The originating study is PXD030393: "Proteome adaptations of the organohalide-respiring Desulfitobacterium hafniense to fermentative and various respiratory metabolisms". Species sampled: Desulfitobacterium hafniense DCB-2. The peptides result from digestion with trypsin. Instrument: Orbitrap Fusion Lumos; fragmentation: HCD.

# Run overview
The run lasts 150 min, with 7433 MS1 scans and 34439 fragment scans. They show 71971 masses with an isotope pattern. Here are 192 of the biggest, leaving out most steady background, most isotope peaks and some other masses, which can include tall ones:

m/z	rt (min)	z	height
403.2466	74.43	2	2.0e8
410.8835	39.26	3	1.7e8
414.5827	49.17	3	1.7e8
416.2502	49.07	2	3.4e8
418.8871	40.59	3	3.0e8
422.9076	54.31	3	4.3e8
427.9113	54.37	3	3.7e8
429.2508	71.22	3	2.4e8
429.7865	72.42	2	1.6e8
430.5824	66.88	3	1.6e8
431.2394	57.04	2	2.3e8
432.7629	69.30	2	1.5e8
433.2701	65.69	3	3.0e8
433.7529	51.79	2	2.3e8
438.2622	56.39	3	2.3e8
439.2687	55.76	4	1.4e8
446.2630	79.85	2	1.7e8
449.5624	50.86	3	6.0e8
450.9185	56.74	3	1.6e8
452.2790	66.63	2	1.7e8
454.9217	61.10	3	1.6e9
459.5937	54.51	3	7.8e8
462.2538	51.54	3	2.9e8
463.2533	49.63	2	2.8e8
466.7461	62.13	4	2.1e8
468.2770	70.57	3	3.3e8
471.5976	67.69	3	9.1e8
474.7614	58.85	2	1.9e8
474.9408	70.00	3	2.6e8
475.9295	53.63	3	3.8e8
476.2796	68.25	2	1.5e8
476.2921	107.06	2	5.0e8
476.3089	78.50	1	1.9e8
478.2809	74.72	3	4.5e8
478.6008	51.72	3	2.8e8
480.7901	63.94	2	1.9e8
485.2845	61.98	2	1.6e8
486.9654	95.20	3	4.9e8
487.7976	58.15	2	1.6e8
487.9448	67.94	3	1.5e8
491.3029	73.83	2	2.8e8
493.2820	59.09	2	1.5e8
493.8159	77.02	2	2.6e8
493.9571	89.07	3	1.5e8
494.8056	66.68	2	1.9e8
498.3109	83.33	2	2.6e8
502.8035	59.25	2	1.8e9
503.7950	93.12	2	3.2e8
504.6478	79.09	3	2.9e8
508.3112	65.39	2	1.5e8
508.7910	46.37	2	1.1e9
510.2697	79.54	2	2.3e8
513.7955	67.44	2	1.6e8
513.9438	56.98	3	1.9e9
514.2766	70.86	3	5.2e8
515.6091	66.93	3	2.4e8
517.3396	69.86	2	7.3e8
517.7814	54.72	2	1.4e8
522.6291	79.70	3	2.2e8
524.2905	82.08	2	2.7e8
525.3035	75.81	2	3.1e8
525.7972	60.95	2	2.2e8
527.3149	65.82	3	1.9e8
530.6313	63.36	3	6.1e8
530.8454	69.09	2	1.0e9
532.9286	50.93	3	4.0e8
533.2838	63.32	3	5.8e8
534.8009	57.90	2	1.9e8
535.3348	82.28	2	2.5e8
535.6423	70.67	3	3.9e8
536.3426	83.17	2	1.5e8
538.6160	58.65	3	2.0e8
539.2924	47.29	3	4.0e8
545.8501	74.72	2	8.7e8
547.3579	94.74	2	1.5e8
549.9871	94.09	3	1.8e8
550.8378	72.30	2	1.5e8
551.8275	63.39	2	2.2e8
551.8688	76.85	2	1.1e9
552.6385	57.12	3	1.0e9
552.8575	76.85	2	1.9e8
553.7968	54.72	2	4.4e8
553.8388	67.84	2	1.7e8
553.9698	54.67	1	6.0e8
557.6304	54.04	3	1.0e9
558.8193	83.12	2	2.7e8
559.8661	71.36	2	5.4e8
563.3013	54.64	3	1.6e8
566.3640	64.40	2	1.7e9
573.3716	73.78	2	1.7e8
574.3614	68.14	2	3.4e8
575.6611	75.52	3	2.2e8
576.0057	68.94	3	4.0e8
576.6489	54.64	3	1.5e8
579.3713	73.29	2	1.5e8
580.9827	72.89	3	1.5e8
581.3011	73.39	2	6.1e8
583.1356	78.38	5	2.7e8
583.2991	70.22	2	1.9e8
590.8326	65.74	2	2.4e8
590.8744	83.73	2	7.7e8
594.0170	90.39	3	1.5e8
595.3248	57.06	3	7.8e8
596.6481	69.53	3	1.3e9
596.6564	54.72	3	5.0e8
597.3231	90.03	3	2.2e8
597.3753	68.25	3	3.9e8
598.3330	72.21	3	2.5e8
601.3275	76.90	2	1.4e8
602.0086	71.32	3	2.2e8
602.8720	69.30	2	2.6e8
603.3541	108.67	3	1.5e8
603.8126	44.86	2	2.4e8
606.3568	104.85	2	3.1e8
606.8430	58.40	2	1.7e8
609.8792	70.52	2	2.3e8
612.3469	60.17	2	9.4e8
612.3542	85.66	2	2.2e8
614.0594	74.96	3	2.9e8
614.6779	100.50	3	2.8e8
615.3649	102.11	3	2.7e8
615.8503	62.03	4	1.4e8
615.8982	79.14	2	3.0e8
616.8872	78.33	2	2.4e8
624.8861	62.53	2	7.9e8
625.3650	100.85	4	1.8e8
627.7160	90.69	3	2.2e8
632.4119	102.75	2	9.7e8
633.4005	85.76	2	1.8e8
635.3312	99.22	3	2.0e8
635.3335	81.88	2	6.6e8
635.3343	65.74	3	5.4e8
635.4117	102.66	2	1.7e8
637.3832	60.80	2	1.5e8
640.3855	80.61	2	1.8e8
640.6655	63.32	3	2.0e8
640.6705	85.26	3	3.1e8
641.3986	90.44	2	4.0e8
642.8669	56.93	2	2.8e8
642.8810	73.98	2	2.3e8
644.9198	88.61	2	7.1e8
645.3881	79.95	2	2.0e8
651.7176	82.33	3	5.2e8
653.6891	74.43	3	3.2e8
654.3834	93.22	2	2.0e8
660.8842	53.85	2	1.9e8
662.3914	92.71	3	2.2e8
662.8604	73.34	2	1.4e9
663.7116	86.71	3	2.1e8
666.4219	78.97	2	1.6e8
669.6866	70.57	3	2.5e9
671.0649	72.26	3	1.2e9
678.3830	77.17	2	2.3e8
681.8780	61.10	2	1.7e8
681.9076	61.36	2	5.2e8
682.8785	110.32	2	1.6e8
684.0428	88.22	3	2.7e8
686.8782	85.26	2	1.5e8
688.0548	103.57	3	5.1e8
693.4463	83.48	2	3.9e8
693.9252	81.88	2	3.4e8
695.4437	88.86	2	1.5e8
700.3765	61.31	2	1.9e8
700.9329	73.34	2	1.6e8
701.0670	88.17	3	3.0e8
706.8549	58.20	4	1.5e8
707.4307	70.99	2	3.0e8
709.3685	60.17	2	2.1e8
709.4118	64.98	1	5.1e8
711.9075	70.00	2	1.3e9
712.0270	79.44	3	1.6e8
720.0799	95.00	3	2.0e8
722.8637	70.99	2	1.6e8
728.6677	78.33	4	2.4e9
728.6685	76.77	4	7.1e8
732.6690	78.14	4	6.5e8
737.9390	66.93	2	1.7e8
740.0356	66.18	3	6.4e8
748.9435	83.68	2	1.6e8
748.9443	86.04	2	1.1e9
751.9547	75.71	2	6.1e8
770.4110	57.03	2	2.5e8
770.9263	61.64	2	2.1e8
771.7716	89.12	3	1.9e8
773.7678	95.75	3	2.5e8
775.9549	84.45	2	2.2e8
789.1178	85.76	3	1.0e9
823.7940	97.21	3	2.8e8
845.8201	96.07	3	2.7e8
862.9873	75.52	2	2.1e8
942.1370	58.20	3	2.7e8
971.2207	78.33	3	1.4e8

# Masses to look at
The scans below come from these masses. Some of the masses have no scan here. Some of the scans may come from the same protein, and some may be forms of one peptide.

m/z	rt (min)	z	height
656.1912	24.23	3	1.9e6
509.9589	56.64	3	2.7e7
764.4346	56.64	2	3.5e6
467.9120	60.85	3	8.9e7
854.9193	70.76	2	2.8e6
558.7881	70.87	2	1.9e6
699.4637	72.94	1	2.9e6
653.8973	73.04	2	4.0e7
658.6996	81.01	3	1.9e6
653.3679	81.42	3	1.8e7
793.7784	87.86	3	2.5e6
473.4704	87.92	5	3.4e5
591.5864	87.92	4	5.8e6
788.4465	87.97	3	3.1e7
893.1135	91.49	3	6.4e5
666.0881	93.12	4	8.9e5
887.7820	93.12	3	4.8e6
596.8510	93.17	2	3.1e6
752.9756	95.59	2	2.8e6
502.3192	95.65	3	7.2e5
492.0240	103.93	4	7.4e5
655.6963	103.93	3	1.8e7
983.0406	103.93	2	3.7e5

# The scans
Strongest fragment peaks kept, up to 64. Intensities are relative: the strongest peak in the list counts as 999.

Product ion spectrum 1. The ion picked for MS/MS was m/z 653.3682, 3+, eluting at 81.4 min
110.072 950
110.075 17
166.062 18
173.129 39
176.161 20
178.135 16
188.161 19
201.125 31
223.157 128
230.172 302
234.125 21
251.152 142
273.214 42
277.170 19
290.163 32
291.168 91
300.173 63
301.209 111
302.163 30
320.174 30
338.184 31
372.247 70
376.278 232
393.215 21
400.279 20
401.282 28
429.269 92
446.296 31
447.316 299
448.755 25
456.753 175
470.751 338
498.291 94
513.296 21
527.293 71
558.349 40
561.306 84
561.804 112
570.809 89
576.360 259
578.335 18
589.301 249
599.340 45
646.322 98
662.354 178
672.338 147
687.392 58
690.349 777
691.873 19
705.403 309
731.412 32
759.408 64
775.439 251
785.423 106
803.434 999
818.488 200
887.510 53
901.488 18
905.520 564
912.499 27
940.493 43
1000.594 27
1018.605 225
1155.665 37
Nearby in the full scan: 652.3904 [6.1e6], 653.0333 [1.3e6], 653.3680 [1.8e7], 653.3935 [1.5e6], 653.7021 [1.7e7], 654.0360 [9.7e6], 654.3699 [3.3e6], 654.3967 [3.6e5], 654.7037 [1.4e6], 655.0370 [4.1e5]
Identified fragments: 110.07 [imm H]; 173.13 [internal-LS-CO]; 201.13 [internal-LS]; 223.16 [internal-LH-CO]; 230.17 [cleaved tag]; 251.15 [internal-LH]; 273.21 [a1]; 301.21 [b1]; 320.17 [internal-HLS-H2O]; 338.18 [internal-HLS]; 372.25 [b2]; 376.28 [y1]; 429.27 [b3]; 447.32 [y2]; 470.75 [b7^2+]; 527.29 [b8^2+]; 558.35 [y3-H2O]; 561.31 [a4]; 561.80 [b9-H2O^2+]; 570.81 [b9^2+]; 576.36 [y3]; 578.34 [y8^2+]; 589.30 [b4]; 662.35 [a5]; 672.34 [b5-H2O]; 687.39 [y4-H2O]; 690.35 [b5]; 691.87 [b11^2+]; 705.40 [y4]; 775.44 [a6]; 785.42 [b6-H2O]; 803.43 [b6]; 818.49 [y5]; 887.51 [y6-H2O]; 905.52 [y6]; 912.50 [a7]; 940.49 [b7]; 1000.59 [y7-H2O]; 1018.61 [y7]; 1155.67 [y8]
Proposed peptide: [TMT6plex]-AAGC[Carbamidomethyl]TLHLSLEEAK[TMT6plex], 99%
Protein: Phosphoesterase RecJ domain protein (Dhaf_3674, B8FR04)

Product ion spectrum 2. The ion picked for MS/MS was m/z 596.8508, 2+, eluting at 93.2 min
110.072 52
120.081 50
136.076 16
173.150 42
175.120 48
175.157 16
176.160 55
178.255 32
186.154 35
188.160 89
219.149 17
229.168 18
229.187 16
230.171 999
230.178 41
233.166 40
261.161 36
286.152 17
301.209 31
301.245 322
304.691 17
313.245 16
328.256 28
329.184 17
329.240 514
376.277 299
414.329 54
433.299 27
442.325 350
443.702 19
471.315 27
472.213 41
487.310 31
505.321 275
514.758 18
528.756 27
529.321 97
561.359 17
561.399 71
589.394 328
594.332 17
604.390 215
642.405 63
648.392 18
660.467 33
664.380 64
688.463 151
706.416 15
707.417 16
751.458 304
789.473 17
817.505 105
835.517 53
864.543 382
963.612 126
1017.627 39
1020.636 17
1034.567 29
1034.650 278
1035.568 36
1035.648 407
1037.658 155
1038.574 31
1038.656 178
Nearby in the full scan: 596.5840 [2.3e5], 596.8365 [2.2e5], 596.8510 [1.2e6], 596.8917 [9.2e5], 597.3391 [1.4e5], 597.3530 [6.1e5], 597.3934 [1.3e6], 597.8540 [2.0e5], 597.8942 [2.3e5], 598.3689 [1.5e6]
Identified fragments: 120.08 [imm F]; 175.12 [y1]; 230.17 [cleaved tag]; 286.15 [y2-NH3]; 301.21 [b1]; 529.32 [b3]; 642.41 [b4]; 664.38 [y5]; 789.47 [b5]
Proposed peptide: [TMT6plex]-ALDLFTQR, 90%
Protein: Diguanylate cyclase (Dhaf_3290, B8G2F8)

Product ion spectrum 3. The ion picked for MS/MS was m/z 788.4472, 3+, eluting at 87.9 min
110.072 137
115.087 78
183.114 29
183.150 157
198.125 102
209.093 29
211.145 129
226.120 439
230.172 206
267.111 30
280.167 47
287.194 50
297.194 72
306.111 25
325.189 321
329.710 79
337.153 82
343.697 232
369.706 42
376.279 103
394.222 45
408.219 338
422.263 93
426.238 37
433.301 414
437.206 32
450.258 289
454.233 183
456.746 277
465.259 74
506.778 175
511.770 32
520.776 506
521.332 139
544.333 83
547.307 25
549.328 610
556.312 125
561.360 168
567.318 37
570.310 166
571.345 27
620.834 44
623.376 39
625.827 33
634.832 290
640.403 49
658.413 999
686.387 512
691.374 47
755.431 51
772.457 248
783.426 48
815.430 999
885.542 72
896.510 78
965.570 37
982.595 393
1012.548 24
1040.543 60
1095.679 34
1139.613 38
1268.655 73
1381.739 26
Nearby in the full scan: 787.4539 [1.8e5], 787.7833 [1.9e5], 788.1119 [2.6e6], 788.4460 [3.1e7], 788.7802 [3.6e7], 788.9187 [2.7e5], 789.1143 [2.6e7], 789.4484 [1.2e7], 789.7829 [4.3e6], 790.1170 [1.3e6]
Identified fragments: 110.07 [imm H]; 183.15 [internal-LP-CO]; 198.13 [internal-PQ-CO]; 211.15 [internal-LP]; 226.12 [internal-PQ]; 230.17 [cleaved tag]; 267.11 [internal-HE]; 287.19 [b1]; 325.19 [internal-PQV]; 329.71 [y4^2+]; 343.70 [b4^2+]; 376.28 [y1]; 408.22 [b5^2+]; 422.26 [a2]; 433.30 [y2]; 450.26 [b2]; 454.23 [internal-EPQV]; 456.75 [b6^2+]; 511.77 [b7-H2O^2+]; 520.78 [b7^2+]; 521.33 [a3]; 544.33 [y3-NH3]; 549.33 [b3]; 561.36 [y3]; 567.32 [internal-PQVEL]; 570.31 [b8^2+]; 625.83 [b9-H2O^2+]; 634.83 [b9^2+]; 640.40 [y4-H2O]; 658.41 [y4]; 686.39 [b4]; 691.37 [b10^2+]; 755.43 [y5-NH3]; 772.46 [y5]; 815.43 [b5]; 885.54 [y6]; 965.57 [y7-NH3]; 982.60 [y7]; 1012.55 [a7]; 1040.54 [b7]; 1095.68 [y8]; 1139.61 [b8]; 1268.66 [b9]; 1381.74 [b10]
Proposed peptide: [TMT6plex]-GYVHEPQVELPLNPQGK[TMT6plex], 99%
Protein: 33 kDa chaperonin (hslO, B8FS68)

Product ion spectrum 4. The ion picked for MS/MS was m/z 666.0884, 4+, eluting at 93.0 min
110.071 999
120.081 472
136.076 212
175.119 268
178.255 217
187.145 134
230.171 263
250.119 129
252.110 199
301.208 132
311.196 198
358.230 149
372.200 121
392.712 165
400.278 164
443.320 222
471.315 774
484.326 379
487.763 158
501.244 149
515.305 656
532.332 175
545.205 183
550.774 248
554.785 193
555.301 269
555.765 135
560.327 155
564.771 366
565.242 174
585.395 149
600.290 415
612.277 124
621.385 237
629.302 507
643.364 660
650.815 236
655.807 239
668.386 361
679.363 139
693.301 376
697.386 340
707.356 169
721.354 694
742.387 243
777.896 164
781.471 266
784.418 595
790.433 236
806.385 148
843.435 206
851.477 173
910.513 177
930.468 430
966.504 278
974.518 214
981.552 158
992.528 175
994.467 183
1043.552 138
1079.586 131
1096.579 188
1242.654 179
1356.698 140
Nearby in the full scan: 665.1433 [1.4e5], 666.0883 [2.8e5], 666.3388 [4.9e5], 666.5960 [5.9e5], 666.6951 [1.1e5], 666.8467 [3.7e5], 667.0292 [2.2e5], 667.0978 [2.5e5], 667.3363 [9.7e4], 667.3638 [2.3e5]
Identified fragments: 110.07 [imm H]; 175.12 [y1]; 230.17 [cleaved tag]; 372.20 [y3-CH4SO]; 392.71 [b6^2+]; 501.24 [y4-CH4SO]; 532.33 [a4]; 545.21 [internal-PSC[Carbamidomethyl]AE]; 555.77 [b9-H2O^2+]; 560.33 [b4]; 564.77 [b9^2+]; 565.24 [y4]; 600.29 [b10^2+]; 629.30 [y5-CH4SO]; 655.81 [b11-H2O^2+]; 693.30 [y5]; 697.39 [b5]; 721.35 [b12^2+]; 742.39 [y6-CH4SO]; 777.90 [b13^2+]; 784.42 [b6]; 806.39 [y6]; 843.44 [y7-CH4SO]; 930.47 [y8-CH4SO]; 994.47 [y8]; 1043.55 [y9-CH4SO]
Proposed peptide: [TMT6plex]-VSSGHSPSC[Carbamidomethyl]AEILLSTIQEM[Oxidation]NR, 99%
Protein: Diguanylate cyclase (Dhaf_3290, B8G2F8)

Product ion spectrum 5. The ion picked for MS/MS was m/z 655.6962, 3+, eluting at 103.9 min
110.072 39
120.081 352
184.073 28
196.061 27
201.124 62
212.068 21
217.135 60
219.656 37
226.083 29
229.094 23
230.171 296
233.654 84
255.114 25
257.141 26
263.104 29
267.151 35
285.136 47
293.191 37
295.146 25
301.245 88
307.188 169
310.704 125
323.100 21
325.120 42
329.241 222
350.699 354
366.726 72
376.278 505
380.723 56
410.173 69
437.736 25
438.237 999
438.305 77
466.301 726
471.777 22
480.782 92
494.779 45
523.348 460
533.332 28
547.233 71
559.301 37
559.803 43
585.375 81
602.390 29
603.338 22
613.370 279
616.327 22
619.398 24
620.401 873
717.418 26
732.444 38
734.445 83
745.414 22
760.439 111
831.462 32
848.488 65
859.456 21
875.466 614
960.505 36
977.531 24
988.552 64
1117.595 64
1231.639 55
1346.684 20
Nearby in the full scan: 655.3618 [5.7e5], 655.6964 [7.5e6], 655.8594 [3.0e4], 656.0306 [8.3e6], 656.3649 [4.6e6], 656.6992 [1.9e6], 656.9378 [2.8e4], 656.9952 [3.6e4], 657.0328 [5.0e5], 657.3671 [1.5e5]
Identified fragments: 110.07 [imm H]; 120.08 [imm F]; 229.09 [internal-NN]; 230.17 [cleaved tag]; 233.65 [b2^2+]; 257.14 [internal-HF-CO]; 263.10 [internal-FD]; 267.15 [internal-FF-CO]; 285.14 [internal-HF]; 295.15 [internal-FF]; 301.25 [a1]; 307.19 [b3^2+]; 310.70 [y3^2+]; 329.24 [b1]; 376.28 [y1]; 380.72 [b4^2+]; 410.17 [internal-FFD]; 438.24 [b5^2+]; 438.31 [a2]; 466.30 [b2]; 494.78 [b6^2+]; 523.35 [y2]; 547.23 [internal-HFFD]; 559.30 [b7^2+]; 559.80 [b7^2+ isotope]; 585.38 [a3]; 602.39 [y3-H2O]; 613.37 [b3]; 616.33 [b8^2+]; 620.40 [y3]; 717.42 [y4-NH3]; 732.44 [a4]; 734.45 [y4]; 760.44 [b4]; 831.46 [y5-NH3]; 848.49 [y5]; 875.47 [b5]; 960.51 [y6-NH3]; 977.53 [y6]; 988.55 [b6]; 1117.60 [b7]; 1231.64 [b8]
Proposed peptide: [TMT6plex]-VHFFDIENNPFK[TMT6plex], 99%
Protein: Diguanylate cyclase (Dhaf_3290, B8G2F8)

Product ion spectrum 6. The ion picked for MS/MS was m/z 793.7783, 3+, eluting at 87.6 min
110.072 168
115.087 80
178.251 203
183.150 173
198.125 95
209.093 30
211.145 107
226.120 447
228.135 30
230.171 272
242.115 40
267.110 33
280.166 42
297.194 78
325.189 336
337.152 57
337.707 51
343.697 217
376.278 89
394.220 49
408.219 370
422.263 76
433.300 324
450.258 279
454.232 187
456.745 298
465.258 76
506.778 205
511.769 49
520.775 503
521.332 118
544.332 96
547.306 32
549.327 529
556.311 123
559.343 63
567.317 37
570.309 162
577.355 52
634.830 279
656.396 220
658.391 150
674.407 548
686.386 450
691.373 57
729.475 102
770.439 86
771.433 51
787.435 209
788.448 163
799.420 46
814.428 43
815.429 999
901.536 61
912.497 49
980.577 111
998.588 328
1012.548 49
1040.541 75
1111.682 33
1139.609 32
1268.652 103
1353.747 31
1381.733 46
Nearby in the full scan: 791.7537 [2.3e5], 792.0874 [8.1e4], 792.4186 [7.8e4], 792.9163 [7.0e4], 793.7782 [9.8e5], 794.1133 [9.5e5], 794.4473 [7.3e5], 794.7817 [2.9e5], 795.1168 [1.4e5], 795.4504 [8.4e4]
Against scan 3, the neutral mass is about 15.99 Da heavier. Recurring here: that scan's b8, b8^2+, b9, b9^2+, b10, b10^2+, y1 and y2. Shifted by that mass, divided by the ion's charge: scan 3's y4 to 674.41, y4^2+ to 337.71, y5 to 788.45, y6 to 901.54, y7 to 998.59.
Identified fragments: 110.07 [imm H]; 183.15 [internal-LP-CO]; 198.13 [internal-PQ-CO]; 211.15 [internal-LP]; 226.12 [internal-PQ]; 228.14 [internal-QV]; 230.17 [cleaved tag]; 242.12 [internal-P[Oxidation]Q]; 267.11 [internal-HE]; 325.19 [internal-PQV]; 337.71 [y4^2+]; 343.70 [b4^2+]; 376.28 [y1]; 408.22 [b5^2+]; 422.26 [a2]; 433.30 [y2]; 450.26 [b2]; 454.23 [internal-EPQV]; 456.75 [b6^2+]; 511.77 [b7-H2O^2+]; 520.78 [b7^2+]; 521.33 [a3]; 544.33 [y3-NH3]; 549.33 [b3]; 567.32 [internal-PQVEL]; 570.31 [b8^2+]; 634.83 [b9^2+]; 656.40 [y4-H2O]; 658.39 [a4]; 674.41 [y4]; 686.39 [b4]; 691.37 [b10^2+]; 787.44 [b12-H2O^2+]; 788.45 [y5]; 815.43 [b5]; 901.54 [y6]; 998.59 [y7]; 1012.55 [a7]; 1040.54 [b7]; 1111.68 [y8]; 1139.61 [b8]; 1268.65 [b9]; 1353.75 [a10]; 1381.73 [b10]
Proposed peptide: [TMT6plex]-GYVHEPQVELPLNP[Oxidation]QGK[TMT6plex], 60%
Protein: 33 kDa chaperonin (hslO, B8FS68), if the peptide is right

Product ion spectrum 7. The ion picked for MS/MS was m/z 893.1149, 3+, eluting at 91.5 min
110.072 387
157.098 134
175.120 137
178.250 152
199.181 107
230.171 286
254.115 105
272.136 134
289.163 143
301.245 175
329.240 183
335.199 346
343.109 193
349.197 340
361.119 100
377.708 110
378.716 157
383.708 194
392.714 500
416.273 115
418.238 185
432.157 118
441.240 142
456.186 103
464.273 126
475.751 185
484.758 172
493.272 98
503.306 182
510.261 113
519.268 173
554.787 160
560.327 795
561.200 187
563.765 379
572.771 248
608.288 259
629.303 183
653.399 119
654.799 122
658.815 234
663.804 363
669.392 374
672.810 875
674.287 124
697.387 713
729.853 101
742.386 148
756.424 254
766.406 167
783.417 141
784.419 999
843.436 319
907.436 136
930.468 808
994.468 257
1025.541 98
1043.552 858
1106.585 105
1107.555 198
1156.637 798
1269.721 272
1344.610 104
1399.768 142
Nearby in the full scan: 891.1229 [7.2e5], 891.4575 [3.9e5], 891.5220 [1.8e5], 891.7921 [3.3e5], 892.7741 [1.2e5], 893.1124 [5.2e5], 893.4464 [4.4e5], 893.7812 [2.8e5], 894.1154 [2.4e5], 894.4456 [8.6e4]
Compared with scan 4, this peptide measures about 16.00 Da heavier. The peaks in common include that scan's b4, b5, b6, b6^2+, y1 and y8. Moved by the same mass, divided by the ion's charge: that scan's b9^2+ to 572.77, b10^2+ to 608.29.
Identified fragments: 110.07 [imm H]; 175.12 [y1]; 230.17 [cleaved tag]; 272.14 [y2-NH3]; 289.16 [y2]; 301.25 [a1]; 329.24 [b1]; 343.11 [internal-P[Oxidation]SC[Carbamidomethyl]-H2O]; 349.20 [b5^2+]; 361.12 [internal-P[Oxidation]SC[Carbamidomethyl]]; 383.71 [b6-H2O^2+]; 392.71 [b6^2+]; 416.27 [b2]; 432.16 [internal-P[Oxidation]SC[Carbamidomethyl]A]; 503.31 [b3]; 560.33 [b4]; 561.20 [internal-P[Oxidation]SC[Carbamidomethyl]AE]; 563.77 [b9-H2O^2+]; 572.77 [b9^2+]; 608.29 [b10^2+]; 629.30 [y5-CH4SO]; 663.80 [b11-H2O^2+]; 669.39 [a5]; 672.81 [b11^2+]; 674.29 [internal-P[Oxidation]SC[Carbamidomethyl]AEI]; 697.39 [b5]; 742.39 [y6-CH4SO]; 756.42 [a6]; 766.41 [b6-H2O]; 784.42 [b6]; 843.44 [y7-CH4SO]; 907.44 [y7]; 930.47 [y8-CH4SO]; 994.47 [y8]; 1043.55 [y9-CH4SO]; 1107.56 [y9]; 1156.64 [y10-CH4SO]; 1269.72 [y11-CH4SO]; 1344.61 [b11]
Proposed peptide: [TMT6plex]-VSSGHSP[Oxidation]SC[Carbamidomethyl]AEILLSTIQEM[Oxidation]NR, 60%
Protein: Diguanylate cyclase (Dhaf_3290, B8G2F8), if the peptide is right

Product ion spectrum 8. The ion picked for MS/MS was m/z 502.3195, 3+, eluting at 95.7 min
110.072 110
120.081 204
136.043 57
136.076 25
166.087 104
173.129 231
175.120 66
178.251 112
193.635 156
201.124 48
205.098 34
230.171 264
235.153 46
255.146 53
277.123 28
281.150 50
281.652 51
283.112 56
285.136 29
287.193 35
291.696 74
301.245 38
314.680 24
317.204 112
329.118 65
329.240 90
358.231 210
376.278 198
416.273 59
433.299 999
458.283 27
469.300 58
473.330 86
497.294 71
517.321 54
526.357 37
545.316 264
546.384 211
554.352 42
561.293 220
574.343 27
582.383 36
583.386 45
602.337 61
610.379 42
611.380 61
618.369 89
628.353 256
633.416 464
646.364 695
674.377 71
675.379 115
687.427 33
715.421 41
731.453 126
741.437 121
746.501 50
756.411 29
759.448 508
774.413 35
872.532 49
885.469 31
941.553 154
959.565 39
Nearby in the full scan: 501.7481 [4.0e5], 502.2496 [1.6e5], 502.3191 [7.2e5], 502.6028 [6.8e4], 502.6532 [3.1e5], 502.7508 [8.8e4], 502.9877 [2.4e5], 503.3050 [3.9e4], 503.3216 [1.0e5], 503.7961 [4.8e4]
Identified fragments: 173.13 [internal-IS-CO]; 201.12 [internal-IS]; 230.17 [cleaved tag]; 301.25 [a1]; 329.24 [b1]; 376.28 [y1]; 416.27 [b2]; 433.30 [y2]; 517.32 [a3]; 545.32 [b3]; 546.38 [y3]; 618.37 [a4]; 628.35 [b4-H2O]; 633.42 [y4]; 646.36 [b4]; 731.45 [a5]; 741.44 [b5-H2O]; 746.50 [y5]; 759.45 [b5]; 872.53 [b6]; 941.55 [b7-H2O]; 959.57 [b7]
Proposed peptide: [TMT6plex]-VSETLISIGK[TMT6plex], 99%
Protein: 33 kDa chaperonin (hslO, B8FS68)

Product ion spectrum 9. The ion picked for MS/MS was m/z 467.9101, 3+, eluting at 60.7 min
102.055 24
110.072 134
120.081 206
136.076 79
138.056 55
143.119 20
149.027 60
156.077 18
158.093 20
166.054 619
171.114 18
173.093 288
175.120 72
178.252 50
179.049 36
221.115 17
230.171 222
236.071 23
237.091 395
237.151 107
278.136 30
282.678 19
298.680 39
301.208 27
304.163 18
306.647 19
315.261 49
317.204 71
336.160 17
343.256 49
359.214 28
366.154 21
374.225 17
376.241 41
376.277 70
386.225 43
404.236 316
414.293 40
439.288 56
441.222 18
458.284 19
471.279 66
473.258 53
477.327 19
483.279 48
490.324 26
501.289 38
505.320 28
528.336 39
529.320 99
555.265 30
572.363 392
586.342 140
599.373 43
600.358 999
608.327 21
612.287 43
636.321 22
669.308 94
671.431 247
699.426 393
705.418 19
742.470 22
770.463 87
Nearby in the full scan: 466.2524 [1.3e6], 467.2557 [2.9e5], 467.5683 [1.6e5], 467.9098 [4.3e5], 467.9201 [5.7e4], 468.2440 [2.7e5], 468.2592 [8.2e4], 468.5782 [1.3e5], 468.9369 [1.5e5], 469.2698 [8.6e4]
Identified fragments: 110.07 [imm H]; 120.08 [imm F]; 158.09 [y1-NH3]; 175.12 [y1]; 221.12 [y3^2+]; 230.17 [cleaved tag]; 278.14 [y5^2+]; 304.16 [y2]; 306.65 [y6^2+]; 315.26 [a1]; 343.26 [b1]; 414.29 [b2]; 441.22 [y3]; 529.32 [b3]; 555.27 [y5]; 586.34 [b4]; 612.29 [y6]; 669.31 [y7]
Proposed peptide: [TMT6plex]-IADGFGGGGHQ[Deamidated]R, 98%
Protein: Phosphoesterase RecJ domain protein (Dhaf_3674, B8FR04)

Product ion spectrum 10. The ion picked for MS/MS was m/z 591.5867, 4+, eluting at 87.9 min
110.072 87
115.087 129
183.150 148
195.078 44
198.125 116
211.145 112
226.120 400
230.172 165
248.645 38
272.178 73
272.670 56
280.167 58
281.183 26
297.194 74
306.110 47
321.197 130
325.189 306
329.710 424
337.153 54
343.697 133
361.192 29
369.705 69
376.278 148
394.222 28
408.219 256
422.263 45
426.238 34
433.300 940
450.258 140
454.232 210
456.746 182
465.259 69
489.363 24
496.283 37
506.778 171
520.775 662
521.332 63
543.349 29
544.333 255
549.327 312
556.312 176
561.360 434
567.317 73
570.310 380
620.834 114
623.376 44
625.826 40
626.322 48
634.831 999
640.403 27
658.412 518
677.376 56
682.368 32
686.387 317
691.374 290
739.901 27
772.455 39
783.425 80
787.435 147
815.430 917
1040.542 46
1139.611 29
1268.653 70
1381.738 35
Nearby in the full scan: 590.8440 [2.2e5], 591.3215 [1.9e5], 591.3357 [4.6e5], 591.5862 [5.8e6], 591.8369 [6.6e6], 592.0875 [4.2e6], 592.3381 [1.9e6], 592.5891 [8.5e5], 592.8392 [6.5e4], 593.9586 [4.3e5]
The same neutral mass as scan 3, in a different charge state and at about the same time. The peaks in common include that scan's b10, b10^2+, y1, y2, y3, y4, y4^2+ and y5.
Identified fragments: 110.07 [imm H]; 183.15 [internal-LP-CO]; 198.13 [internal-PQ-CO]; 211.15 [internal-LP]; 226.12 [internal-PQ]; 230.17 [cleaved tag]; 272.67 [y3-NH3^2+]; 281.18 [y3^2+]; 321.20 [y4-NH3^2+]; 325.19 [internal-PQV]; 329.71 [y4^2+]; 343.70 [b4^2+]; 376.28 [y1]; 408.22 [b5^2+]; 422.26 [a2]; 433.30 [y2]; 450.26 [b2]; 454.23 [internal-EPQV]; 456.75 [b6^2+]; 520.78 [b7^2+]; 521.33 [a3]; 543.35 [y3-H2O]; 544.33 [y3-NH3]; 549.33 [b3]; 561.36 [y3]; 567.32 [internal-PQVEL]; 570.31 [b8^2+]; 625.83 [b9-H2O^2+]; 626.32 [b9-NH3^2+]; 634.83 [b9^2+]; 640.40 [y4-H2O]; 658.41 [y4]; 682.37 [b10-H2O^2+]; 686.39 [b4]; 691.37 [b10^2+]; 739.90 [b11^2+]; 772.46 [y5]; 787.44 [b12-H2O^2+]; 815.43 [b5]; 1040.54 [b7]; 1139.61 [b8]; 1268.65 [b9]; 1381.74 [b10]
Proposed peptide: [TMT6plex]-GYVHEPQVELPLNPQGK[TMT6plex], 99%
Protein: 33 kDa chaperonin (hslO, B8FS68)

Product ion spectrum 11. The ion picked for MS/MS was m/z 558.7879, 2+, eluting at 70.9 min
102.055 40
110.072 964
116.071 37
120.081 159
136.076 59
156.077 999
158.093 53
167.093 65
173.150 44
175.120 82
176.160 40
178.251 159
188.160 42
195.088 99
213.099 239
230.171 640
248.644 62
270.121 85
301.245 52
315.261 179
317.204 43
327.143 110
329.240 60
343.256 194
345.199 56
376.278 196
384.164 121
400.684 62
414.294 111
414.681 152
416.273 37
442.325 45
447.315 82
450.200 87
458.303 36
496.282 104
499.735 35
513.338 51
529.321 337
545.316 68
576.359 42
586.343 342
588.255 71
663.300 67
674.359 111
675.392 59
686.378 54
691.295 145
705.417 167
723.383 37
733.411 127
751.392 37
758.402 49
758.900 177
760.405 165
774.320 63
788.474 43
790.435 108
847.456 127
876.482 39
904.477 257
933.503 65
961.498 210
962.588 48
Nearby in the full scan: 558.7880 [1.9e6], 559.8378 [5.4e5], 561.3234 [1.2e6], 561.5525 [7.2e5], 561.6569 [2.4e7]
Compared with scan 9, the neutral mass is about 285.15 Da lighter. The peaks in common include scan 9's b1, b2, b3 and b4. Shifted by that mass: scan 9's y3 to 156.08 (y1 here), y5 to 270.12 (y3 here), y6 to 327.14 (y4 here), y7 to 384.16 (y5 here).
Identified fragments: 110.07 [imm H]; 120.08 [imm F]; 156.08 [y1]; 195.09 [y2-H2O]; 213.10 [y2]; 230.17 [cleaved tag]; 270.12 [y3]; 315.26 [a1]; 327.14 [y4]; 343.26 [b1]; 384.16 [y5]; 414.29 [b2]; 529.32 [b3]; 586.34 [b4]; 588.26 [y7]; 705.42 [a5]; 733.41 [b5]; 774.32 [y9]; 790.44 [b6]; 847.46 [b7]; 876.48 [a8]; 904.48 [b8]; 933.50 [a9]; 961.50 [b9]
Proposed peptide: [TMT6plex]-IADGFGGGGH, 99%
Protein: Phosphoesterase RecJ domain protein (Dhaf_3674, B8FR04)

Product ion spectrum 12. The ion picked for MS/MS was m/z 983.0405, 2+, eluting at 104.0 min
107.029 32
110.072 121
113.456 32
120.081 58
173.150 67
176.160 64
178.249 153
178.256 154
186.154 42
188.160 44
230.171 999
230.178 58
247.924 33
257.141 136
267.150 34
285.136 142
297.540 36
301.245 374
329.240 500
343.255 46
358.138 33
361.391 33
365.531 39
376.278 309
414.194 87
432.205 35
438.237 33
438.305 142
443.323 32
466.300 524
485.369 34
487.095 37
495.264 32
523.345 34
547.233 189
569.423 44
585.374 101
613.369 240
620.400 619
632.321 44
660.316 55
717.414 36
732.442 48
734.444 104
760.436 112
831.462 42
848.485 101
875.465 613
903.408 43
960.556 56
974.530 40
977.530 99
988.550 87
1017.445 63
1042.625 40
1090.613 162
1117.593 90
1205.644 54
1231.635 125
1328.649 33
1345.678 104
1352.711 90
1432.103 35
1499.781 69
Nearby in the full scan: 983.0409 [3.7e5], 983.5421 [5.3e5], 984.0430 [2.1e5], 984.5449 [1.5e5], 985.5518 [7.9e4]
Same neutral mass as scan 5, in a different charge state and at about the same time. Shared peaks include that scan's b7, b8, y1, y2, y3, y4, y5 and y6.
Identified fragments: 110.07 [imm H]; 120.08 [imm F]; 230.17 [cleaved tag]; 257.14 [internal-HF-CO]; 285.14 [internal-HF]; 301.25 [a1]; 329.24 [b1]; 358.14 [internal-ENN]; 376.28 [y1]; 432.21 [internal-HFF]; 438.31 [a2]; 466.30 [b2]; 523.35 [y2]; 547.23 [internal-HFFD]; 585.37 [a3]; 613.37 [b3]; 620.40 [y3]; 717.41 [y4-NH3]; 732.44 [a4]; 734.44 [y4]; 760.44 [b4]; 831.46 [y5-NH3]; 848.49 [y5]; 875.47 [b5]; 960.56 [a6]; 974.53 [p-NH3^2+]; 977.53 [y6]; 988.55 [b6]; 1090.61 [y7]; 1117.59 [b7]; 1205.64 [y8]; 1231.64 [b8]; 1328.65 [b9-NH3]; 1345.68 [b9]; 1352.71 [y9]; 1499.78 [y10]
Proposed peptide: [TMT6plex]-VHFFDIENNPFK[TMT6plex], 99%
Protein: Diguanylate cyclase (Dhaf_3290, B8G2F8)

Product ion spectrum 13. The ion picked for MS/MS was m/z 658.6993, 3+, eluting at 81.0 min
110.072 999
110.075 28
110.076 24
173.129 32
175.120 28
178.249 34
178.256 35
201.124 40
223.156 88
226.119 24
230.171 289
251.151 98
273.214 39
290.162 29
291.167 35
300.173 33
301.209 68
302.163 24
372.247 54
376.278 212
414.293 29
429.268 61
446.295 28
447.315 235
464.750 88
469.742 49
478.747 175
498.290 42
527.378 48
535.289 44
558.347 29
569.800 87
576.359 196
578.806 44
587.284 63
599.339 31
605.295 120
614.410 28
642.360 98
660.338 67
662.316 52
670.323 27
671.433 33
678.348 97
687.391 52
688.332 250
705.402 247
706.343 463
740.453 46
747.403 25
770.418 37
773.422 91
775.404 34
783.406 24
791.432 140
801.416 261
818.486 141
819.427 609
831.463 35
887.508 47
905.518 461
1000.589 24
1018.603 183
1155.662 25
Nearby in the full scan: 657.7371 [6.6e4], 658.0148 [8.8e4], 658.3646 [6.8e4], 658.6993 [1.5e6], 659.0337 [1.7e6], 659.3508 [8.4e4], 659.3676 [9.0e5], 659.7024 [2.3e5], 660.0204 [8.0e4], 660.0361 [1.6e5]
Identified fragments: -
Proposed peptide: no reliable match

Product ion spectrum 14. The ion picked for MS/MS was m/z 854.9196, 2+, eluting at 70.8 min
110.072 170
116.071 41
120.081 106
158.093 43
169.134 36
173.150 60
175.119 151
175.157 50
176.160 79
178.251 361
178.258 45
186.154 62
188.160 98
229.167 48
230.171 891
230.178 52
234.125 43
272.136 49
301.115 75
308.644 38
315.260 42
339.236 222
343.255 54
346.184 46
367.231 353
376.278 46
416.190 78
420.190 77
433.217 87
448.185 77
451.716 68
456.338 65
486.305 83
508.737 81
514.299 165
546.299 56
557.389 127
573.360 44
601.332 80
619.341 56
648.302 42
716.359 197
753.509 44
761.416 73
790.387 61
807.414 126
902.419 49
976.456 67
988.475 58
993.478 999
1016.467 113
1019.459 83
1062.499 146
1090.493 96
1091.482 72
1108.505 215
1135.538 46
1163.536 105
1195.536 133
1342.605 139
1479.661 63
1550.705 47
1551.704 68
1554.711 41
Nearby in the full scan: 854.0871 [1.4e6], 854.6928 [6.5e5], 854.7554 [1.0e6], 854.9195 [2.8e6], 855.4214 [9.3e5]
Identified fragments: 158.09 [y1-NH3]; 175.12 [y1]; 448.19 [internal-TQM[Oxidation]A]; 546.30 [y4]; 716.36 [b6]; 976.46 [y8-NH3]; 993.48 [y8]; 1163.54 [b10]
Proposed peptide: [Acetyl]-M[Oxidation]INSVITQM[Oxidation]AEELR, 60%
Protein: Phosphoesterase RecJ domain protein (Dhaf_3674, B8FR04), if the peptide is right

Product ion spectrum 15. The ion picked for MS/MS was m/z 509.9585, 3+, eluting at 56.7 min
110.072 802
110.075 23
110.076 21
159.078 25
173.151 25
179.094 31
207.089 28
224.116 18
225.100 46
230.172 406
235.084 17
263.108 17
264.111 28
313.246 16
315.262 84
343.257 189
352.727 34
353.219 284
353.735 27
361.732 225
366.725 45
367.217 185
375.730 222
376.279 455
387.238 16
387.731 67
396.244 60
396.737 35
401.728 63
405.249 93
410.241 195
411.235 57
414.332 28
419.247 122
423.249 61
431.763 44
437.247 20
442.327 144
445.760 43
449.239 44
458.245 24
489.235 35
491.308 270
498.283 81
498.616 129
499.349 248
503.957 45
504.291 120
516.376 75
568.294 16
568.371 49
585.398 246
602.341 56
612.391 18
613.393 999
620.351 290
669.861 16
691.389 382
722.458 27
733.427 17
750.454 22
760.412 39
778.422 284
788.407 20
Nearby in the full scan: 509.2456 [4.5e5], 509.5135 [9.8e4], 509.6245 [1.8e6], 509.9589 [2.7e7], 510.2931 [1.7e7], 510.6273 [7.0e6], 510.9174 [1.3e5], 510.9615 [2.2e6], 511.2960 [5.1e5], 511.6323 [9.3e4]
Identified fragments: 110.07 [imm H]; 159.08 [internal-SA]; 207.09 [internal-HS-H2O]; 225.10 [internal-HS]; 230.17 [cleaved tag]; 315.26 [a1]; 343.26 [b1]; 366.73 [b5-H2O^2+]; 367.22 [b5-NH3^2+]; 375.73 [b5^2+]; 376.28 [y1]; 410.24 [b6-H2O^2+]; 414.33 [a2]; 419.25 [b6^2+]; 442.33 [b2]; 445.76 [b7-H2O^2+]; 449.24 [y6-H2O^2+]; 458.25 [y6^2+]; 491.31 [y2]; 499.35 [b3]; 503.96 [p-H2O^3+]; 585.40 [a4]; 602.34 [y3-H2O]; 613.39 [b4]; 620.35 [y3]; 691.39 [y4]; 722.46 [a5]; 733.43 [b5-NH3]; 750.45 [b5]; 760.41 [y5-H2O]; 778.42 [y5]
Proposed peptide: [TMT6plex]-LVGNHSAEDK[TMT6plex], 99%
Protein: DEAD/DEAH box helicase domain protein (Dhaf_0631, B8FV51)

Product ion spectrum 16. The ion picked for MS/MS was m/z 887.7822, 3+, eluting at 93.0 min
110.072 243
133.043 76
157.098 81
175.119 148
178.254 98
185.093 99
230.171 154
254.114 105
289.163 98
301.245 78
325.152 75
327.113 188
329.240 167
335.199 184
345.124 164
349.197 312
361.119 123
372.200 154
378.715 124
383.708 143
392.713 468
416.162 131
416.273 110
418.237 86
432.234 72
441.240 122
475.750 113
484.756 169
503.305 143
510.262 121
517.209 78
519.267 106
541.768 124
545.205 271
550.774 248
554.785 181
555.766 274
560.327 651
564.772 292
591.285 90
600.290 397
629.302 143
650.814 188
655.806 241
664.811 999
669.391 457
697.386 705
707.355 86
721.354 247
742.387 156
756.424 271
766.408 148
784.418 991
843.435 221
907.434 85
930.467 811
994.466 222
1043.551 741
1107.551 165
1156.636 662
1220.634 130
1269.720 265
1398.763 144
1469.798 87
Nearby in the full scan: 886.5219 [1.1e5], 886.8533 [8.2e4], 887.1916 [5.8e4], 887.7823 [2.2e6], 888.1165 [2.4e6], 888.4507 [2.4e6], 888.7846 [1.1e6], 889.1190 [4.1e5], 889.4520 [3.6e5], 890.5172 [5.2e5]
Same neutral mass as scan 4, in a different charge state and at about the same time. Shared peaks include scan 4's b5, b6, b6^2+, b9^2+, b10^2+, b12^2+, y1 and y8.
Identified fragments: 110.07 [imm H]; 133.04 [imm C(cam)]; 157.10 [internal-SP-CO]; 175.12 [y1]; 185.09 [internal-SP]; 230.17 [cleaved tag]; 289.16 [y2]; 301.25 [a1]; 327.11 [internal-PSC[Carbamidomethyl]-H2O]; 329.24 [b1]; 345.12 [internal-PSC[Carbamidomethyl]]; 349.20 [b5^2+]; 361.12 [internal-C[Carbamidomethyl]AE]; 372.20 [y3-CH4SO]; 383.71 [b6-H2O^2+]; 392.71 [b6^2+]; 416.16 [internal-PSC[Carbamidomethyl]A]; 416.27 [b2]; 432.23 [b7-H2O^2+]; 441.24 [b7^2+]; 475.75 [b8-H2O^2+]; 484.76 [b8^2+]; 503.31 [b3]; 545.21 [internal-PSC[Carbamidomethyl]AE]; 555.77 [b9-H2O^2+]; 560.33 [b4]; 564.77 [b9^2+]; 591.29 [b10-H2O^2+]; 600.29 [b10^2+]; 629.30 [y5-CH4SO]; 655.81 [b11-H2O^2+]; 664.81 [b11^2+]; 669.39 [a5]; 697.39 [b5]; 721.35 [b12^2+]; 742.39 [y6-CH4SO]; 756.42 [a6]; 766.41 [b6-H2O]; 784.42 [b6]; 843.44 [y7-CH4SO]; 907.43 [y7]; 930.47 [y8-CH4SO]; 994.47 [y8]; 1043.55 [y9-CH4SO]; 1107.55 [y9]; 1156.64 [y10-CH4SO]; 1220.63 [y10]; 1269.72 [y11-CH4SO]; 1398.76 [y12-CH4SO]; 1469.80 [y13-CH4SO]
Proposed peptide: [TMT6plex]-VSSGHSPSC[Carbamidomethyl]AEILLSTIQEM[Oxidation]NR, 99%
Protein: Diguanylate cyclase (Dhaf_3290, B8G2F8)

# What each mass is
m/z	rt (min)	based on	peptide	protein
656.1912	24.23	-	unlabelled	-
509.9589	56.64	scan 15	[TMT6plex]-LVGNHSAEDK[TMT6plex]	DEAD/DEAH box helicase domain protein (B8FV51)
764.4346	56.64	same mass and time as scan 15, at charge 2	[TMT6plex]-LVGNHSAEDK[TMT6plex]	DEAD/DEAH box helicase domain protein (B8FV51)
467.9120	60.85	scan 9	[TMT6plex]-IADGFGGGGHQ[Deamidated]R	Phosphoesterase RecJ domain protein (B8FR04)
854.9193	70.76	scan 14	[Acetyl]-M[Oxidation]INSVITQM[Oxidation]AEELR (uncertain)	Phosphoesterase RecJ domain protein (B8FR04), if the peptide is right
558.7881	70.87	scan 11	[TMT6plex]-IADGFGGGGH	Phosphoesterase RecJ domain protein (B8FR04)
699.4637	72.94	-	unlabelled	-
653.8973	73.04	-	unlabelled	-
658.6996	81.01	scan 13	unlabelled	-
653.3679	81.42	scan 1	[TMT6plex]-AAGC[Carbamidomethyl]TLHLSLEEAK[TMT6plex]	Phosphoesterase RecJ domain protein (B8FR04)
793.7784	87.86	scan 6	[TMT6plex]-GYVHEPQVELPLNP[Oxidation]QGK[TMT6plex] (uncertain)	hslO, if the peptide is right
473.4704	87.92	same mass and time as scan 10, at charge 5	[TMT6plex]-GYVHEPQVELPLNPQGK[TMT6plex]	hslO
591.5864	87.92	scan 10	[TMT6plex]-GYVHEPQVELPLNPQGK[TMT6plex]	hslO
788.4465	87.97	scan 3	[TMT6plex]-GYVHEPQVELPLNPQGK[TMT6plex]	hslO
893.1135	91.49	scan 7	[TMT6plex]-VSSGHSP[Oxidation]SC[Carbamidomethyl]AEILLSTIQEM[Oxidation]NR (uncertain)	Diguanylate cyclase (B8G2F8), if the peptide is right
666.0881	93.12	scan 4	[TMT6plex]-VSSGHSPSC[Carbamidomethyl]AEILLSTIQEM[Oxidation]NR	Diguanylate cyclase (B8G2F8)
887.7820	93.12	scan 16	[TMT6plex]-VSSGHSPSC[Carbamidomethyl]AEILLSTIQEM[Oxidation]NR	Diguanylate cyclase (B8G2F8)
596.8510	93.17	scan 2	[TMT6plex]-ALDLFTQR	Diguanylate cyclase (B8G2F8)
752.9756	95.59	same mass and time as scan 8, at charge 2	[TMT6plex]-VSETLISIGK[TMT6plex]	hslO
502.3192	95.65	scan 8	[TMT6plex]-VSETLISIGK[TMT6plex]	hslO
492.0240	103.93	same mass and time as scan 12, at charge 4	[TMT6plex]-VHFFDIENNPFK[TMT6plex]	Diguanylate cyclase (B8G2F8)
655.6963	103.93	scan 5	[TMT6plex]-VHFFDIENNPFK[TMT6plex]	Diguanylate cyclase (B8G2F8)
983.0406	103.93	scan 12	[TMT6plex]-VHFFDIENNPFK[TMT6plex]	Diguanylate cyclase (B8G2F8)

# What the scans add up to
- Scans 1, 9 and 11: 3 peptides of Phosphoesterase RecJ domain protein (Dhaf_3674, B8FR04). These scans cover residues 284-309 of its 326 residues. Scan 14 may belong here too.
- Scans 2, 4, 5, 12 and 16: 3 peptides of Diguanylate cyclase (Dhaf_3290, B8G2F8). These scans cover residues 10-31, 38-45 and 247-258 of its 473 residues. Scan 7 may belong here too.
- Scans 3, 8 and 10: 2 peptides of 33 kDa chaperonin (hslO, B8FS68). These scans cover residues 92-108 and 247-256 of its 294 residues. Scan 6 may belong here too.